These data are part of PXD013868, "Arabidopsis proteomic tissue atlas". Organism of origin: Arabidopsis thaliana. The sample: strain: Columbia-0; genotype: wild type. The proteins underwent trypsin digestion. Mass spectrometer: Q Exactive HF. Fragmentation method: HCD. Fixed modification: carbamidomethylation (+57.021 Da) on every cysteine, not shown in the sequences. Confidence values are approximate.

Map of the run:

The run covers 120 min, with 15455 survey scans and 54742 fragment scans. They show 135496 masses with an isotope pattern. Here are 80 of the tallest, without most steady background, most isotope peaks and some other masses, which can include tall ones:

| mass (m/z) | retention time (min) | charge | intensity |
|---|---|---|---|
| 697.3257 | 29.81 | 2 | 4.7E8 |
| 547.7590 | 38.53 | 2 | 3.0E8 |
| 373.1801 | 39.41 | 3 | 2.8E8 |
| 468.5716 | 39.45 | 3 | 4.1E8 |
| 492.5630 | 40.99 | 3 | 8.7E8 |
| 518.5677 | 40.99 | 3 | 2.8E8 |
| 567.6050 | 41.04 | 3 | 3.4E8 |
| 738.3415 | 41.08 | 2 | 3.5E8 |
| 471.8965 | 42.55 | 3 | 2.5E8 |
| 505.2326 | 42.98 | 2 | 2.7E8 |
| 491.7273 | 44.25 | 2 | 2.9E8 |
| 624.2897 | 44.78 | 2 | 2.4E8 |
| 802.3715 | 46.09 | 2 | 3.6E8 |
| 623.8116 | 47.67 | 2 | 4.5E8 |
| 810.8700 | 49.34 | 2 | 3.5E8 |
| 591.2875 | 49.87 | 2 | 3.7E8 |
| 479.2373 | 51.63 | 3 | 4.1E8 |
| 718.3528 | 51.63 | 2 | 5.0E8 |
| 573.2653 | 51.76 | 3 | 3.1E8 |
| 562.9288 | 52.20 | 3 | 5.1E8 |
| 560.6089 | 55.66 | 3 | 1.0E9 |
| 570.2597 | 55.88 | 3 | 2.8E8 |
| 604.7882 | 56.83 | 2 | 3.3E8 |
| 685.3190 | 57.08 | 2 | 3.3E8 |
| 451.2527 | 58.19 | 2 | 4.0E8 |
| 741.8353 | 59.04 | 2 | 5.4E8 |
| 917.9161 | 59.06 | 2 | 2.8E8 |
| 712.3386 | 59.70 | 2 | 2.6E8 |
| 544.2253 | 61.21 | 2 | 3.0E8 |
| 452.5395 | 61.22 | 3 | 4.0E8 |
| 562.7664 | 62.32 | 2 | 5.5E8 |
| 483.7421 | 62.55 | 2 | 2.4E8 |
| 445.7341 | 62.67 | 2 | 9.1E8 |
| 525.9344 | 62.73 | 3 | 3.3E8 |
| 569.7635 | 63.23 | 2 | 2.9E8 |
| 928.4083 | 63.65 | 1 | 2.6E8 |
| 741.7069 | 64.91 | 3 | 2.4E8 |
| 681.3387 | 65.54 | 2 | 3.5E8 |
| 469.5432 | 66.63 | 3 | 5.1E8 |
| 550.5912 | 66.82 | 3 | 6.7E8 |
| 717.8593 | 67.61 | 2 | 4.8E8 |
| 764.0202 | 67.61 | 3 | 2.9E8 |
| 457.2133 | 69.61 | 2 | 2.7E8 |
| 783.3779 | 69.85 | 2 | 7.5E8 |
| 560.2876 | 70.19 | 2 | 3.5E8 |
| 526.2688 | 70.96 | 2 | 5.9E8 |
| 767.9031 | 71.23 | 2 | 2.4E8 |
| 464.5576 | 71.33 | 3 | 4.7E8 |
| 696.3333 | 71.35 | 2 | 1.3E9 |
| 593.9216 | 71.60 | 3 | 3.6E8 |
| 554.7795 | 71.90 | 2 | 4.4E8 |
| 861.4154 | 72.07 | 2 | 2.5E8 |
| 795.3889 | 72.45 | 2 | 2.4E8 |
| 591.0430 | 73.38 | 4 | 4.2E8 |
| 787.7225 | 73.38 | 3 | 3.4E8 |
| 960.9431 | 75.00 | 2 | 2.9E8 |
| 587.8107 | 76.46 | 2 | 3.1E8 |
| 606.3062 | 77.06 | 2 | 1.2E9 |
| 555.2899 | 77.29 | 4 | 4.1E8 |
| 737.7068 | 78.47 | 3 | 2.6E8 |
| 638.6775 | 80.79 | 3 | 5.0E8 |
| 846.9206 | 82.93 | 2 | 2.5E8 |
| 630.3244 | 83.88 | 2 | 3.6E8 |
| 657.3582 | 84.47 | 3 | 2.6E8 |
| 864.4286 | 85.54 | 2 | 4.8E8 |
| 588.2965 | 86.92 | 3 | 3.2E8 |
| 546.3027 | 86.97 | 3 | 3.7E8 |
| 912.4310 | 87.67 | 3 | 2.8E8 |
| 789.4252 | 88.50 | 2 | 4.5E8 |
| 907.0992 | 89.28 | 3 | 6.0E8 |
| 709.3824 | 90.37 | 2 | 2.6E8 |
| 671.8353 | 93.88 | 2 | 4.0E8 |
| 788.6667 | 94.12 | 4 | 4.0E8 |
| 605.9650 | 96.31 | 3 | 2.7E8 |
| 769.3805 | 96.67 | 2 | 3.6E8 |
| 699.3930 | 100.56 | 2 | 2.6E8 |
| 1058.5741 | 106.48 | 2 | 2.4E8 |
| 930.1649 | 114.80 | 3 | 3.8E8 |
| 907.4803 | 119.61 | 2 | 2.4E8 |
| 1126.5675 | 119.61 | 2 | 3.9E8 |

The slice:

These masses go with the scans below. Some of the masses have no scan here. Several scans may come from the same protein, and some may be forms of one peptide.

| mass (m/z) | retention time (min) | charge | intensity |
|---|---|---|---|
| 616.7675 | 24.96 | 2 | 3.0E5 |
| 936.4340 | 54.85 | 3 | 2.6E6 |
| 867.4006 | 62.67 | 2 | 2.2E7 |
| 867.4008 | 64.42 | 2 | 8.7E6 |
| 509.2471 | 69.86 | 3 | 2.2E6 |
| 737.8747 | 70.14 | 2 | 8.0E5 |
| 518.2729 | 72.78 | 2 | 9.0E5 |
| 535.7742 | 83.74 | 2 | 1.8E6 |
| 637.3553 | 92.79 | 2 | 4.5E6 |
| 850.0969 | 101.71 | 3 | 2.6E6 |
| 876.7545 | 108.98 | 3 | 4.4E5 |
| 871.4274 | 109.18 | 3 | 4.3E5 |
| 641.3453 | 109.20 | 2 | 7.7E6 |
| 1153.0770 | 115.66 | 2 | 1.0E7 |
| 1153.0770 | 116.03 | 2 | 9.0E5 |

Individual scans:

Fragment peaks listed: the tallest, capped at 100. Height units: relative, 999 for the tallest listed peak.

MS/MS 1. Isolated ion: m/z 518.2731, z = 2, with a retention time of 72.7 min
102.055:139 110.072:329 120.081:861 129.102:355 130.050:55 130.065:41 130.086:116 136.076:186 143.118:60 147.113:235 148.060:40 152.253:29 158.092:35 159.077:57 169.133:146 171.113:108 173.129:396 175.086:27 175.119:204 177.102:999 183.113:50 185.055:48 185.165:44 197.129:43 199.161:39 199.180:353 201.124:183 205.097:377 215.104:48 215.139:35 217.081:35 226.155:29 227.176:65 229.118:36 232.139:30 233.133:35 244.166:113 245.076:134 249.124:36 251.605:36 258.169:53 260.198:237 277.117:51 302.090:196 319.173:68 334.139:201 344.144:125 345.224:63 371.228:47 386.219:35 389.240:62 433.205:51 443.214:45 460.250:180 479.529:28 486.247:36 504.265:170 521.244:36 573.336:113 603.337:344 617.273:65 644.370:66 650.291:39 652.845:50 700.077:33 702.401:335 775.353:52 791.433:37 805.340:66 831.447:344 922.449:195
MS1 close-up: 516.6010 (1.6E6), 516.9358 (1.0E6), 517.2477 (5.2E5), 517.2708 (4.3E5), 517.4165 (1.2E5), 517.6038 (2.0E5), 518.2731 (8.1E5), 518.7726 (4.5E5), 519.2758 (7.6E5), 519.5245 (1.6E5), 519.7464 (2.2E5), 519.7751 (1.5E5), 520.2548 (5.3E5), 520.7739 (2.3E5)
Rank 1: GFEVVDEIK, 0.99
Explained peaks: 147.113 [y1 +K], 260.198 [y2 +I], 389.240 [y3 +E], 504.265 [y4 +D], 603.337 [y5 +V], 702.401 [y6 +V], 831.447 [y7 +E], 205.097 [b2 +GF], 334.139 [b3 +E], 433.205 [b4 +V], 129.102 [y1-H2O], 130.086 [y1-NH3], 371.228 [y3-H2O], 177.102 [a2], 201.124 [internal EV-CO], 215.104 [internal VD], 217.081 [internal DE-CO], 229.118 [internal EV], 245.076 [internal DE], 249.124 [internal FE-CO], 277.117 [internal FE], 344.144 [internal VDE], 443.214 [internal EVVD], 102.055 [Imm-E], 120.081 [Imm-F]

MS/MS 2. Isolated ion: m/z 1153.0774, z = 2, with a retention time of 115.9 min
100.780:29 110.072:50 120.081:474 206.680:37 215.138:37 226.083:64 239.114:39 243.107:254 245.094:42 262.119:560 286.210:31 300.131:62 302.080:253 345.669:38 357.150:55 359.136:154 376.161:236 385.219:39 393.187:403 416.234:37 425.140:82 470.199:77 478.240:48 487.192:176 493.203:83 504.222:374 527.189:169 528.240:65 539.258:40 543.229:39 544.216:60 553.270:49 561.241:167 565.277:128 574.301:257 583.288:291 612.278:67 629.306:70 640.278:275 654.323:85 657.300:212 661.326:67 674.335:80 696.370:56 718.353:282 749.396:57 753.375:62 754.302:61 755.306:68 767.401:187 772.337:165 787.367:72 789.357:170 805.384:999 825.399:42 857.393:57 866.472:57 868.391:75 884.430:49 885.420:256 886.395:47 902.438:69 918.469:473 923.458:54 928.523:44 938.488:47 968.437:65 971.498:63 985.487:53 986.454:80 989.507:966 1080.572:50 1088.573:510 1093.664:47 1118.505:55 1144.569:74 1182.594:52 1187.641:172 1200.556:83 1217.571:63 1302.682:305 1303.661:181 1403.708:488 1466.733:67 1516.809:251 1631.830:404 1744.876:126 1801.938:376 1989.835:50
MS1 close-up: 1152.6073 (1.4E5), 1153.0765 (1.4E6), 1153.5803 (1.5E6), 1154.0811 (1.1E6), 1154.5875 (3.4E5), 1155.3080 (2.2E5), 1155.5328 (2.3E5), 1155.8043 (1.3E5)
Rank 1: FNNQGLDLTDVVALSGSHTIGF, 0.99
Explained peaks: 574.301 [y5], 661.326 [y6 +S], 718.353 [y7 +G], 805.384 [y8 +S], 918.469 [y9 +L], 989.507 [y10 +A], 1088.573 [y11 +V], 1187.641 [y12 +V], 1302.682 [y13 +D], 1403.708 [y14 +T], 1516.809 [y15 +L], 1631.830 [y16 +D], 1801.938 [y18 +GL], 262.119 [b2 +FN], 376.161 [b3 +N], 504.222 [b4 +Q], 561.241 [b5 +G], 674.335 [b6 +L], 789.357 [b7 +D], 902.438 [b8 +L], 1118.505 [b10 +TD], 1217.571 [b11 +V], 985.487 [b19²⁺], 787.367 [y8-H2O], 971.498 [y10-H2O], 245.094 [b2-NH3], 359.136 [b3-NH3], 487.192 [b4-NH3], 543.229 [b5-H2O], 544.216 [b5-NH3], 657.300 [b6-NH3], 772.337 [b7-NH3], 884.430 [b8-H2O], 885.420 [b8-NH3], 986.454 [b9-NH3], 1200.556 [b11-NH3], 1144.569 [prec-NH3²⁺], 215.138 [internal LT], 239.114 [internal HT], 243.107 [internal NQ], 300.131 [internal NQG], 357.150 [internal NNQ], 110.072 [Imm-H], 120.081 [Imm-F]

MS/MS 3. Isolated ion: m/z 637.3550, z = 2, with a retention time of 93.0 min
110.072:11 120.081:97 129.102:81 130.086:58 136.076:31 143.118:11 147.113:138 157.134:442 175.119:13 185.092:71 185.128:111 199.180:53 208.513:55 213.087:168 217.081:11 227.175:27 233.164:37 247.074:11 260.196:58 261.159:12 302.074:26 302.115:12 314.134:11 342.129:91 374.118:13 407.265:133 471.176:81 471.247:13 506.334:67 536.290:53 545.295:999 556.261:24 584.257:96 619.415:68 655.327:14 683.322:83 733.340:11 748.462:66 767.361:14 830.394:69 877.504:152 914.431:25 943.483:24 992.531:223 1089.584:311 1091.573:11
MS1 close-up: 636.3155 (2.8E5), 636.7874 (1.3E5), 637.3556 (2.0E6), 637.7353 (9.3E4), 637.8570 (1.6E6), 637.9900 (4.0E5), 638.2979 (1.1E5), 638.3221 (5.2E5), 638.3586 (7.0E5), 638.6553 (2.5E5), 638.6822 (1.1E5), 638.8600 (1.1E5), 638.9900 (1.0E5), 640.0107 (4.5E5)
Rank 1: AIPDEELVFLK, 0.99
Explained peaks: 147.113 [y1 +K], 260.196 [y2 +L], 407.265 [y3 +F], 506.334 [y4 +V], 619.415 [y5 +L], 748.462 [y6 +E], 877.504 [y7 +E], 992.531 [y8 +D], 1089.584 [y9 +P], 545.295 [y9²⁺], 185.128 [b2 +AI], 129.102 [y1-H2O], 130.086 [y1-NH3], 536.290 [y9-H2O²⁺], 157.134 [a2], 185.092 [internal PD-CO], 213.087 [internal PD], 233.164 [internal FL-CO], 261.159 [internal FL], 342.129 [internal PDE], 374.118 [internal DEE], 471.176 [internal PDEE], 471.247 [internal EELV], 584.257 [internal PDEEL], 683.322 [internal PDEELV], 120.081 [Imm-F]

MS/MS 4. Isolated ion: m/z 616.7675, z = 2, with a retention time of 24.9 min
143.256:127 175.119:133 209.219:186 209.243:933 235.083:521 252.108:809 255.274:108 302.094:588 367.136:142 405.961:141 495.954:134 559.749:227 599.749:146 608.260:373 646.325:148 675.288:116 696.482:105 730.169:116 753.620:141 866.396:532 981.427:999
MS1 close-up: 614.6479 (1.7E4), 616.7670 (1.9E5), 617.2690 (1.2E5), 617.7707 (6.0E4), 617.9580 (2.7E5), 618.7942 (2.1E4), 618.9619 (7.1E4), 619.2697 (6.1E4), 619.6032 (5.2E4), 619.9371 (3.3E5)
Rank 1: NHDGYAVEGDR, 0.99
Explained peaks: 175.119 [y1 +R], 646.325 [y6], 866.396 [y8 +GY], 981.427 [y9 +D], 559.749 [y10²⁺ +H], 252.108 [b2 +NH], 367.136 [b3 +D], 235.083 [b2-NH3], 608.260 [prec-NH3²⁺]

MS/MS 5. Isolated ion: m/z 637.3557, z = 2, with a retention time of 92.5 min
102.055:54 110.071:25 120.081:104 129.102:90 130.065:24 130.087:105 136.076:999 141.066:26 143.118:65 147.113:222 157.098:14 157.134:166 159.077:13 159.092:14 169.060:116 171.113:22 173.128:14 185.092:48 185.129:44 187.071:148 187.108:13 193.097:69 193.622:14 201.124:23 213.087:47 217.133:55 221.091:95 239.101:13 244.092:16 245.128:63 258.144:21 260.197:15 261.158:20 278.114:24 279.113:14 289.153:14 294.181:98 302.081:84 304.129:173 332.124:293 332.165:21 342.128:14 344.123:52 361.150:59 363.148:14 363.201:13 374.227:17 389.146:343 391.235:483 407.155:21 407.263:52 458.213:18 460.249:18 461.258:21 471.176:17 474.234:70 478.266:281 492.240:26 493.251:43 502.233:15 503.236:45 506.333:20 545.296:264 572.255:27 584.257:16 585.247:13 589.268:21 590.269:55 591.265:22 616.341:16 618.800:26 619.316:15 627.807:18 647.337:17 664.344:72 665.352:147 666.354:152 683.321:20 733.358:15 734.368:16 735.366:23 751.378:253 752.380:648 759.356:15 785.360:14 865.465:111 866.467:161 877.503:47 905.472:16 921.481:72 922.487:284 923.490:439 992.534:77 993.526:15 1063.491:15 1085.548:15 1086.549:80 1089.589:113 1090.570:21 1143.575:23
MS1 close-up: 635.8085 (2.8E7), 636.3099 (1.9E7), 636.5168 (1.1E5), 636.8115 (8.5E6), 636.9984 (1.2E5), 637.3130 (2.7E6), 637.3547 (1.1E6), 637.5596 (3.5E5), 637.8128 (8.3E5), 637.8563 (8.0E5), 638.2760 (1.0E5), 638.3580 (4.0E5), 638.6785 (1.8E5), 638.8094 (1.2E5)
The same precursor as scan 3. The peaks in common include that scan's y1, y2, y3, y4, y7, y8, y9 and y9²⁺.
Rank 1: AIPDEELVFLK, 0.90
Explained peaks: 147.113 [y1 +K], 260.197 [y2 +L], 407.263 [y3 +F], 506.333 [y4 +V], 877.503 [y7 +EEL], 992.534 [y8 +D], 1089.589 [y9 +P], 545.296 [y9²⁺], 185.129 [b2 +AI], 129.102 [y1-H2O], 130.087 [y1-NH3], 157.134 [a2], 102.055 [Imm-E], 120.081 [Imm-F]
Likely interfering peptide: EGYGLSWSPFK, charge 2, m/z 635.81; its peaks: 187.071 [b2], 294.181 [y2], 391.235 [y3], 407.155 [b4], 478.266 [y4], 664.344 [y5], 751.378 [y6], 921.481 [y8]

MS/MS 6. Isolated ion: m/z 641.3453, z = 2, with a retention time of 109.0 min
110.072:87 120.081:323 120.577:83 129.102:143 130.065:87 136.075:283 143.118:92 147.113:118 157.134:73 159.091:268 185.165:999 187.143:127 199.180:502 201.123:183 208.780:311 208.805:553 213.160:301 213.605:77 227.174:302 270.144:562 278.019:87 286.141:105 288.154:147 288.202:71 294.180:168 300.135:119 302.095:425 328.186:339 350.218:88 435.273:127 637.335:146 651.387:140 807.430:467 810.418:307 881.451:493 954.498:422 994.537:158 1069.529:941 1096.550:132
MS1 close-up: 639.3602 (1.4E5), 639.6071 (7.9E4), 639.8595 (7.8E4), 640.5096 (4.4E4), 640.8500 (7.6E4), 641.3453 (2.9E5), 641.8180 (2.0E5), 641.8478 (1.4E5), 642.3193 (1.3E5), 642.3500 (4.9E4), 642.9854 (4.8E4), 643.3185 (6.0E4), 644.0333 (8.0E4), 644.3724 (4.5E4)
Rank 1: VIDFGLSDFIR, 0.99
Explained peaks: 288.202 [y2 +IR], 435.273 [y3 +F], 637.335 [y5 +SD], 807.430 [y7 +GL], 954.498 [y8 +F], 1069.529 [y9 +D], 213.160 [b2 +VI], 328.186 [b3 +D], 185.165 [a2], 120.081 [Imm-F]

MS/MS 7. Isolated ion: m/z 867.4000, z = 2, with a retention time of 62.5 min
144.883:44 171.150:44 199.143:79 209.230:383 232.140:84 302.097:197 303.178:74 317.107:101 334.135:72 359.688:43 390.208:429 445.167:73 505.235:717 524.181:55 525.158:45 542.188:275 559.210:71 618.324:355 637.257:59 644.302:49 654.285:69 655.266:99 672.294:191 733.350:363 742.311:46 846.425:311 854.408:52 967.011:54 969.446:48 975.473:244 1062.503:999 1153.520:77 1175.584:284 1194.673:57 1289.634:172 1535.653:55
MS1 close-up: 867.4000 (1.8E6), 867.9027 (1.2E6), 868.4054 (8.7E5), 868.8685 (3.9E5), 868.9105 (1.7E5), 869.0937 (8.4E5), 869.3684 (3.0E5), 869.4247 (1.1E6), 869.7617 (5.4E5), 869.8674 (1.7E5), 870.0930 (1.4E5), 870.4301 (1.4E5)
Rank 1: SGGDQNLSELDIN(deam)SAGR, 0.99
Explained peaks: 232.140 [y2 +GR], 303.178 [y3 +A], 390.208 [y4 +S], 505.235 [y5 +N(deam)], 618.324 [y6 +I], 733.350 [y7 +D], 846.425 [y8 +L], 975.473 [y9 +E], 1062.503 [y10 +S], 1175.584 [y11 +L], 1289.634 [y12 +N], 317.107 [b4], 445.167 [b5 +Q], 559.210 [b6 +N], 672.294 [b7 +L], 542.188 [b6-NH3], 654.285 [b7-H2O], 655.266 [b7-NH3], 644.302 [a7]

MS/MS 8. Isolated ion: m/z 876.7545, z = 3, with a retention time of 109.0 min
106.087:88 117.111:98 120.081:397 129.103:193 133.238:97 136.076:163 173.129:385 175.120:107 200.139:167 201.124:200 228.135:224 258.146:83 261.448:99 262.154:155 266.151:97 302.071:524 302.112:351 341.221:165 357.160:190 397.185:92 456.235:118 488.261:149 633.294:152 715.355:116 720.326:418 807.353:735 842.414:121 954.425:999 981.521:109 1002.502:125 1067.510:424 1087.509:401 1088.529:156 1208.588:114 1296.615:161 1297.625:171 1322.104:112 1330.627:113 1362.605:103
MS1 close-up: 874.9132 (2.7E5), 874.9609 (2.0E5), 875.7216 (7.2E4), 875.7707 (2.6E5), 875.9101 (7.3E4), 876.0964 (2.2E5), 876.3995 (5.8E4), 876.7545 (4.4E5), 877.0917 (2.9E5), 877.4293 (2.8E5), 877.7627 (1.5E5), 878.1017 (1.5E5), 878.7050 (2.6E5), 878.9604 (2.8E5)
Rank 1: NLIENM(ox)GLLNSDEVLFSSNEQSR with an M+3 precursor, 0.80; alternatively other, 0.20
Explained peaks: 175.120 [y1 +R], 262.154 [y2 +S], 633.294 [y5 +NEQ], 720.326 [y6 +S], 807.353 [y7 +S], 954.425 [y8 +F], 1067.510 [y9 +L], 228.135 [b2 +NL], 341.221 [b3 +I], 1330.627 [b12], 200.139 [a2], 120.081 [Imm-F]

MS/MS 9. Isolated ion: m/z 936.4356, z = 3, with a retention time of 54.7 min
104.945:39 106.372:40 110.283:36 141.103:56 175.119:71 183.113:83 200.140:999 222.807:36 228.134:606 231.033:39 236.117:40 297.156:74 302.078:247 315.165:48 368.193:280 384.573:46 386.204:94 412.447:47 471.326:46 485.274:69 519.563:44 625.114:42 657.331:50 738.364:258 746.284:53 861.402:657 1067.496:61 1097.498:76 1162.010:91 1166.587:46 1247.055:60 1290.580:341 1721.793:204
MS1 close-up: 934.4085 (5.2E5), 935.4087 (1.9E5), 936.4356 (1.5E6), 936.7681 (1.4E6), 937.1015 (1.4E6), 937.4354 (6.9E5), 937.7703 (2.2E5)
Rank 1: NISAVEDDEIPTGNGEVSNQPSQNHR, 0.90
Explained peaks: 175.119 [y1 +R], 738.364 [y6], 1067.496 [y9 +SNQ], 1721.793 [y16], 861.402 [y16²⁺], 1097.498 [y20²⁺], 1162.010 [y21²⁺ +E], 1247.055 [y23²⁺ +AV], 1290.580 [y24²⁺ +S], 228.134 [b2 +NI], 315.165 [b3 +S], 386.204 [b4 +A], 485.274 [b5 +V], 297.156 [b3-H2O], 368.193 [b4-H2O], 200.140 [a2]

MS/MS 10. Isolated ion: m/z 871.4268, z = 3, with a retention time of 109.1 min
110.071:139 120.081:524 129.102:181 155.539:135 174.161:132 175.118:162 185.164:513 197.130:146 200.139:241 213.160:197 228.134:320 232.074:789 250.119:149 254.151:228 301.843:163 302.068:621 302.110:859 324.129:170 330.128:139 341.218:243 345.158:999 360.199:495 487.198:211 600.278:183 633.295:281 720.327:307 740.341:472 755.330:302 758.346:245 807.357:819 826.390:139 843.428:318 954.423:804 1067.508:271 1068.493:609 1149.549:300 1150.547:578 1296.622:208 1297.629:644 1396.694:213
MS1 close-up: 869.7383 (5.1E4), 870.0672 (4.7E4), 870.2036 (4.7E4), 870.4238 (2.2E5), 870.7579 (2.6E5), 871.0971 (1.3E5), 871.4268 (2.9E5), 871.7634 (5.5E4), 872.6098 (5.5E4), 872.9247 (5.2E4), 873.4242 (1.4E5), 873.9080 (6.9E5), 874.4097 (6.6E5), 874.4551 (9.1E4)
Rank 1: NLIENMGLLNSDEVLFSSNEQSR with an M+3 precursor, 0.90
Explained peaks: 175.118 [y1 +R], 633.295 [y5], 720.327 [y6 +S], 807.357 [y7 +S], 954.423 [y8 +F], 1067.508 [y9 +L], 228.134 [b2 +NL], 341.218 [b3 +I], 1149.549 [y10-NH3], 740.341 [y13-H2O²⁺], 755.330 [b7-NH3], 1296.622 [b12-H2O], 200.139 [a2], 185.164 [internal VL-CO], 213.160 [internal VL], 120.081 [Imm-F], 1150.547 [y10-NH3 isotope], 1297.629 [b12-H2O isotope]

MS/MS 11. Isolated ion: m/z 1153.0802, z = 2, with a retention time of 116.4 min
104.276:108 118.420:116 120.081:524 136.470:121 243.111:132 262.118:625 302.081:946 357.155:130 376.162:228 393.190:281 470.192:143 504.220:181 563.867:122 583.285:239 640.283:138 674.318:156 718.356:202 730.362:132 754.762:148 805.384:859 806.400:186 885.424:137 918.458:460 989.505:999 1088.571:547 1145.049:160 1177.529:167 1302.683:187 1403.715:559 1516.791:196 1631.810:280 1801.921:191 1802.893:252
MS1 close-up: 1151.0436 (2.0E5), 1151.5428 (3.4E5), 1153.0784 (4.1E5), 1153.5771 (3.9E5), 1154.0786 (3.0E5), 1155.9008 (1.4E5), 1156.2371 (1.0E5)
Same precursor as scan 2. Shared peaks include that scan's y9, y10, y11, y13, y14, y15, y16 and y18.
Rank 1: FNNQGLDLTDVVALSGSHTIGF, 0.99
Explained peaks: 718.356 [y7], 805.384 [y8 +S], 918.458 [y9 +L], 989.505 [y10 +A], 1088.571 [y11 +V], 1302.683 [y13 +DV], 1403.715 [y14 +T], 1516.791 [y15 +L], 1631.810 [y16 +D], 1801.921 [y18 +GL], 262.118 [b2 +FN], 376.162 [b3 +N], 504.220 [b4 +Q], 674.318 [b6 +GL], 885.424 [b8-NH3], 243.111 [internal NQ], 120.081 [Imm-F]

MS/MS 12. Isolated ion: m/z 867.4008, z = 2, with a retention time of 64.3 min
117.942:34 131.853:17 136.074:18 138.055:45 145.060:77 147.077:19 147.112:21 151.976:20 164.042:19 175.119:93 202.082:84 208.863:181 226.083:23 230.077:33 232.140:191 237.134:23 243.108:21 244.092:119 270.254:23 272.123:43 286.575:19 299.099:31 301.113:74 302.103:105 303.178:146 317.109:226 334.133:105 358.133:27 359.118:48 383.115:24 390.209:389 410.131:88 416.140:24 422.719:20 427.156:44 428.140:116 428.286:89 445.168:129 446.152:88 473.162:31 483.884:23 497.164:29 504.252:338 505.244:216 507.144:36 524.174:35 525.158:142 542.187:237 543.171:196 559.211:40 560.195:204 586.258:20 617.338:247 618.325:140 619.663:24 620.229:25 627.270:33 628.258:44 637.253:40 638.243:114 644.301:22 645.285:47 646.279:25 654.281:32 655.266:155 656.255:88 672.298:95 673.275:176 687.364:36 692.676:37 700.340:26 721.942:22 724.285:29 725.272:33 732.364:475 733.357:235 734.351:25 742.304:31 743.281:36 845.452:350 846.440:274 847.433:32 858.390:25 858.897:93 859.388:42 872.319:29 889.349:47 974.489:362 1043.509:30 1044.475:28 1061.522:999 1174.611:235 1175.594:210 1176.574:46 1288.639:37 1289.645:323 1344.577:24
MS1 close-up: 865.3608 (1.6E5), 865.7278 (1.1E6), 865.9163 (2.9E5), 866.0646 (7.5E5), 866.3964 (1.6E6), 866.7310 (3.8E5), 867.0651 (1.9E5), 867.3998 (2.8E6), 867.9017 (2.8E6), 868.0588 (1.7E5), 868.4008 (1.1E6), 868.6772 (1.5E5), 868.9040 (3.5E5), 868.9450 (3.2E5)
Same precursor as scan 7, but 2 min later. A modification may sit on another residue here, which would move the fragments between the two sites. Shared peaks include scan 7's b4, b5, y2, y3, y4 and y12.
Rank 1: SGGDQN(deam)LSELDINSAGR, 0.95
Explained peaks: 175.119 [y1 +R], 232.140 [y2 +G], 303.178 [y3 +A], 390.209 [y4 +S], 504.252 [y5 +N], 617.338 [y6 +I], 732.364 [y7 +D], 845.452 [y8 +L], 974.489 [y9 +E], 1061.522 [y10 +S], 1174.611 [y11 +L], 1289.645 [y12 +N(deam)], 145.060 [b2 +SG], 202.082 [b3 +G], 317.109 [b4 +D], 445.168 [b5 +Q], 560.195 [b6 +N(deam)], 673.275 [b7 +L], 889.349 [b9 +SE], 1043.509 [y10-H2O], 700.340 [y13-H2O²⁺], 299.099 [b4-H2O], 427.156 [b5-H2O], 428.140 [b5-NH3], 542.187 [b6-H2O], 543.171 [b6-NH3], 655.266 [b7-H2O], 656.255 [b7-NH3], 742.304 [b8-H2O], 743.281 [b8-NH3], 872.319 [b9-NH3], 645.285 [a7], 858.390 [prec-H2O²⁺], 230.077 [internal GGD], 244.092 [internal DQ], 301.113 [internal GDQ], 358.133 [internal GGDQ], 359.118 [internal DQN(deam)], 416.140 [internal GDQN(deam)]

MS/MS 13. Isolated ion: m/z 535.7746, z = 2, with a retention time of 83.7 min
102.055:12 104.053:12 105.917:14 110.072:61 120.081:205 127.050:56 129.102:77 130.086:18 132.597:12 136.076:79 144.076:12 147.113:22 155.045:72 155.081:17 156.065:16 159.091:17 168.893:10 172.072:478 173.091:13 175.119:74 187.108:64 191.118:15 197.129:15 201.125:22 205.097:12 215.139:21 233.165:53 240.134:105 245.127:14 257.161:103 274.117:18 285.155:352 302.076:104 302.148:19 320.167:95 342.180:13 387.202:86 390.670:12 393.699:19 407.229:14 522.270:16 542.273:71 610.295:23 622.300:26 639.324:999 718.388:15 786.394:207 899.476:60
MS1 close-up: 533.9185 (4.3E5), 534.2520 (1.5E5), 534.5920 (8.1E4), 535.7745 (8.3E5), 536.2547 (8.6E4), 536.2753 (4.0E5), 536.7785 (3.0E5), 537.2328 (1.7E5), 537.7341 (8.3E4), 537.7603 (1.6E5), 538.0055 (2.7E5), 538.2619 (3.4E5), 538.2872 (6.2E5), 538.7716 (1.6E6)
Rank 1: GNLFPGFYR, 0.99
Explained peaks: 175.119 [y1 +R], 542.273 [y4 +GFY], 639.324 [y5 +P], 320.167 [y5²⁺], 786.394 [y6 +F], 393.699 [y6²⁺], 899.476 [y7 +L], 172.072 [b2 +GN], 285.155 [b3 +L], 622.300 [y5-NH3], 155.045 [b2-NH3], 144.076 [a2], 257.161 [a3], 155.081 [internal PG], 205.097 [internal GF], 245.127 [internal FP], 302.148 [internal FPG], 120.081 [Imm-F], 136.076 [Imm-Y]

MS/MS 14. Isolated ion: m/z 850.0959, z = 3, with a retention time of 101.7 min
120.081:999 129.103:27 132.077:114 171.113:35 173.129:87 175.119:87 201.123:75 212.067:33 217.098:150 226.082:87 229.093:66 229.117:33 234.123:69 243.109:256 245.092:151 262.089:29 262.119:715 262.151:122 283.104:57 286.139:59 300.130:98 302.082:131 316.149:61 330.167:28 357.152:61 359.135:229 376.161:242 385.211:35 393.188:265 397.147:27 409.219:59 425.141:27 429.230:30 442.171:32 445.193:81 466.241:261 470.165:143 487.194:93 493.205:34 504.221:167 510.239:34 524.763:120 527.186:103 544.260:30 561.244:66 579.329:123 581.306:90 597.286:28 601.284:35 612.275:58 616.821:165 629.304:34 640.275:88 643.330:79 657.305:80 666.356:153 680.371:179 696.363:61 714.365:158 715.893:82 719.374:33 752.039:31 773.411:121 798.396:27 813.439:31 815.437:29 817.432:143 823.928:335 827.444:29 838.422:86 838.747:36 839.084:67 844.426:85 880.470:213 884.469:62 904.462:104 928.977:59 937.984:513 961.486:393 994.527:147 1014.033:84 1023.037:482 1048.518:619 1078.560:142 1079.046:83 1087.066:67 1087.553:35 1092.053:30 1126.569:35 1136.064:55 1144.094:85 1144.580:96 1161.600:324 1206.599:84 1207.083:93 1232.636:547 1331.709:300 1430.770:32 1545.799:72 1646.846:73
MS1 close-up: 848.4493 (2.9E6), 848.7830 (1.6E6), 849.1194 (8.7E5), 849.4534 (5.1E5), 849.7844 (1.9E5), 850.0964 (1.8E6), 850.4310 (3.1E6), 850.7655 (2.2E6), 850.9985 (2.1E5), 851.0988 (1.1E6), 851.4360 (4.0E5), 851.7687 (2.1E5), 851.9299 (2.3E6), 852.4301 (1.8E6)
Relative to scan 11, this peptide measures about 243.12 Da heavier. The peaks in common include that scan's b2, b3 and b4. Moved by the same mass: scan 11's y7 to 961.486 (y9 here), y8 to 1048.518 (y10 here), y9 to 1161.600 (y11 here), y10 to 1232.636 (y12 here), y11 to 1331.709 (y13 here).
Rank 1: FNNQGLDLTDVVALSGSHTIGFSR, 0.99
Explained peaks: 175.119 [y1 +R], 262.151 [y2 +S], 409.219 [y3 +F], 466.241 [y4 +G], 579.329 [y5 +I], 680.371 [y6 +T], 817.432 [y7 +H], 904.462 [y8 +S], 961.486 [y9 +G], 1048.518 [y10 +S], 524.763 [y10²⁺], 1161.600 [y11 +L], 581.306 [y11²⁺], 1232.636 [y12 +A], 616.821 [y12²⁺], 1331.709 [y13 +V], 666.356 [y13²⁺], 1430.770 [y14 +V], 715.893 [y14²⁺], 1545.799 [y15 +D], 773.411 [y15²⁺], 1646.846 [y16 +T], 823.928 [y16²⁺], 880.470 [y17²⁺ +L], 937.984 [y18²⁺ +D], 994.527 [y19²⁺ +L], 1023.037 [y20²⁺ +G], 1087.066 [y21²⁺ +Q], 1144.094 [y22²⁺ +N], 262.119 [b2 +FN], 376.161 [b3 +N], 504.221 [b4 +Q], 561.244 [b5 +G], 1144.580 [y11-NH3], 928.977 [y18-H2O²⁺], 1014.033 [y20-H2O²⁺], 1078.560 [y21-NH3²⁺], 245.092 [b2-NH3], 359.135 [b3-NH3], 487.194 [b4-NH3], 657.305 [b6-NH3], 234.123 [a2], 844.426 [prec-NH3³⁺], 171.113 [internal GL], 173.129 [internal LS-CO], 201.123 [internal LS], 229.093 [internal NN], 229.117 [internal LD], 243.109 [internal NQ], 286.139 [internal GLD], 300.130 [internal NQG], 316.149 [internal TDV], 330.167 [internal DLT], 357.152 [internal NNQ], 385.211 [internal DVVA], 445.193 [internal DLTD], 120.081 [Imm-F]

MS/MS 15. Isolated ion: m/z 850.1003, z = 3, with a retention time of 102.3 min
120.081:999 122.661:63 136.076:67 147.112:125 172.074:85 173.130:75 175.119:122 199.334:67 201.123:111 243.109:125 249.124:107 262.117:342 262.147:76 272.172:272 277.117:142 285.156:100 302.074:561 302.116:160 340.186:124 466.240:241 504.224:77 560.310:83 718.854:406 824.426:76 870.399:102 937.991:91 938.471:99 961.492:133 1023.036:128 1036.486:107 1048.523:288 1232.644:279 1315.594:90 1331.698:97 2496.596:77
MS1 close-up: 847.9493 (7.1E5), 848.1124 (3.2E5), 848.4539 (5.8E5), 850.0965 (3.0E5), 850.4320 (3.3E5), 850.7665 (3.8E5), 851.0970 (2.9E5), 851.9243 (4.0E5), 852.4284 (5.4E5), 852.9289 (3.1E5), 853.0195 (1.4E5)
Same precursor as scan 14. Recurring here: that scan's y2, y4, y9, y10, y12, y13, y18²⁺ and y20²⁺.
Rank 1: FNNQGLDLTDVVALSGSHTIGFSR, 0.90
Explained peaks: 175.119 [y1 +R], 262.147 [y2 +S], 466.240 [y4 +GF], 961.492 [y9], 1048.523 [y10 +S], 1232.644 [y12 +AL], 1331.698 [y13 +V], 937.991 [y18²⁺], 1023.036 [y20²⁺ +GL], 262.117 [b2 +FN], 504.224 [b4 +NQ], 173.130 [internal LS-CO], 201.123 [internal LS], 243.109 [internal NQ], 120.081 [Imm-F]

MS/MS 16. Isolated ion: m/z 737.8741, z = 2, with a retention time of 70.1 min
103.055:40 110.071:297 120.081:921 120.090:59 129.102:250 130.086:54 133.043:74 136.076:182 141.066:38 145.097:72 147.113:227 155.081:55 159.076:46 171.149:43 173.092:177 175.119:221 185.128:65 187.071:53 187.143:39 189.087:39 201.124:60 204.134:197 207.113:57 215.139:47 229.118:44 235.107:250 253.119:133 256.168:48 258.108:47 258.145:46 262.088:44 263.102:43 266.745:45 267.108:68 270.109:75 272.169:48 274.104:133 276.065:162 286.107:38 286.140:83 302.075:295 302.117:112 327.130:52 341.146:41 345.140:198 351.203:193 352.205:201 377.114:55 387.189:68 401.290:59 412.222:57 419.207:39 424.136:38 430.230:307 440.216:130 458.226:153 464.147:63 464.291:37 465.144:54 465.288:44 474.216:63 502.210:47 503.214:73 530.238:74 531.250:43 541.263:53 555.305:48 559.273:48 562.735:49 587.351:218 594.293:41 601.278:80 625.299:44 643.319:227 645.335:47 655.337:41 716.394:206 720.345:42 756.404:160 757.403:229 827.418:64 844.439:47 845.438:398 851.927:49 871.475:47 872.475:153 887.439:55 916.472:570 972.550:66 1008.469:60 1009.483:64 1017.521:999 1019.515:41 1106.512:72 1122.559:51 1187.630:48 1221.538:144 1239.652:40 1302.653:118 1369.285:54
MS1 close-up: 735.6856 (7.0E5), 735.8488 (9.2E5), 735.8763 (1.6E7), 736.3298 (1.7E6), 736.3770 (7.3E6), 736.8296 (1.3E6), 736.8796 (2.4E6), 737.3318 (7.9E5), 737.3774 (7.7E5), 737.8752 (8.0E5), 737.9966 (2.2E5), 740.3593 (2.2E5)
Rank 1: ATDGLTAEEGELIR, 0.99
Explained peaks: 175.119 [y1 +R], 401.290 [y3 +LI], 587.351 [y5 +GE], 716.394 [y6 +E], 845.438 [y7 +E], 916.472 [y8 +A], 1017.521 [y9 +T], 1187.630 [y11 +GL], 1302.653 [y12 +D], 173.092 [b2 +AT], 345.140 [b4 +DG], 458.226 [b5 +L], 559.273 [b6 +T], 643.319 [y12-NH3²⁺], 155.081 [b2-H2O], 270.109 [b3-H2O], 327.130 [b4-H2O], 440.216 [b5-H2O], 541.263 [b6-H2O], 145.097 [a2], 430.230 [a5], 274.104 [internal TDG], 286.140 [internal DGL], 387.189 [internal TDGL]

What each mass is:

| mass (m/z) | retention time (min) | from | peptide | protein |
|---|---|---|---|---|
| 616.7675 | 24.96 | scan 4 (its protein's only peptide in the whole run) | NHDGYAVEGDR | PAP10 (rests on one peptide) |
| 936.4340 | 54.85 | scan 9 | NISAVEDDEIPTGNGEVSNQPSQNHR | CRK4 |
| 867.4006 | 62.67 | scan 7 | SGGDQNLSELDIN(deam)SAGR | PER15 (or a close relative) |
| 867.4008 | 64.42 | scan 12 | SGGDQN(deam)LSELDINSAGR | PER15 (or a close relative) |
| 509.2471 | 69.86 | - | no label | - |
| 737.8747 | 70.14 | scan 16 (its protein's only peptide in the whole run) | ATDGLTAEEGELIR | FAM63A-like protein (DUF544) (Q8LE63) (rests on one peptide) |
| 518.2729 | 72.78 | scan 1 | GFEVVDEIK | PER15 (or a close relative) |
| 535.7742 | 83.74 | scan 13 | GNLFPGFYR | PER15 |
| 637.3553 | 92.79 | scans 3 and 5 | AIPDEELVFLK | CRK4 |
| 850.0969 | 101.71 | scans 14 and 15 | FNNQGLDLTDVVALSGSHTIGFSR | PER15 |
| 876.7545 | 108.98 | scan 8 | NLIENM(ox)GLLNSDEVLFSSNEQSR with an M+3 precursor (uncertain) | PER15, if the peptide is right |
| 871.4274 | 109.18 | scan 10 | NLIENMGLLNSDEVLFSSNEQSR with an M+3 precursor | PER15 |
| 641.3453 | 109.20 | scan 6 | VIDFGLSDFIR | CRK4 |
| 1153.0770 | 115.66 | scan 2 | FNNQGLDLTDVVALSGSHTIGF | PER15 |
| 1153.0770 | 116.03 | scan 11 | FNNQGLDLTDVVALSGSHTIGF | PER15 |

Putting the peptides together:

- Scans 1, 2, 7, 10, 11, 12, 13, 14 and 15: 6 peptides of Peroxidase 15 (PER15, Q9SI16). These scans cover residues 34-42, 110-118, 186-209, 245-261 and 269-291 of its 338 residues. 2 of the peptides could also come from a close relative. Scan 8 may belong here too.
- Scans 3, 5, 6 and 9: 3 peptides of CDPK-related kinase 4 (CRK4, Q9FIM9). These scans cover residues 8-33, 290-300 and 442-452 of its 594 residues.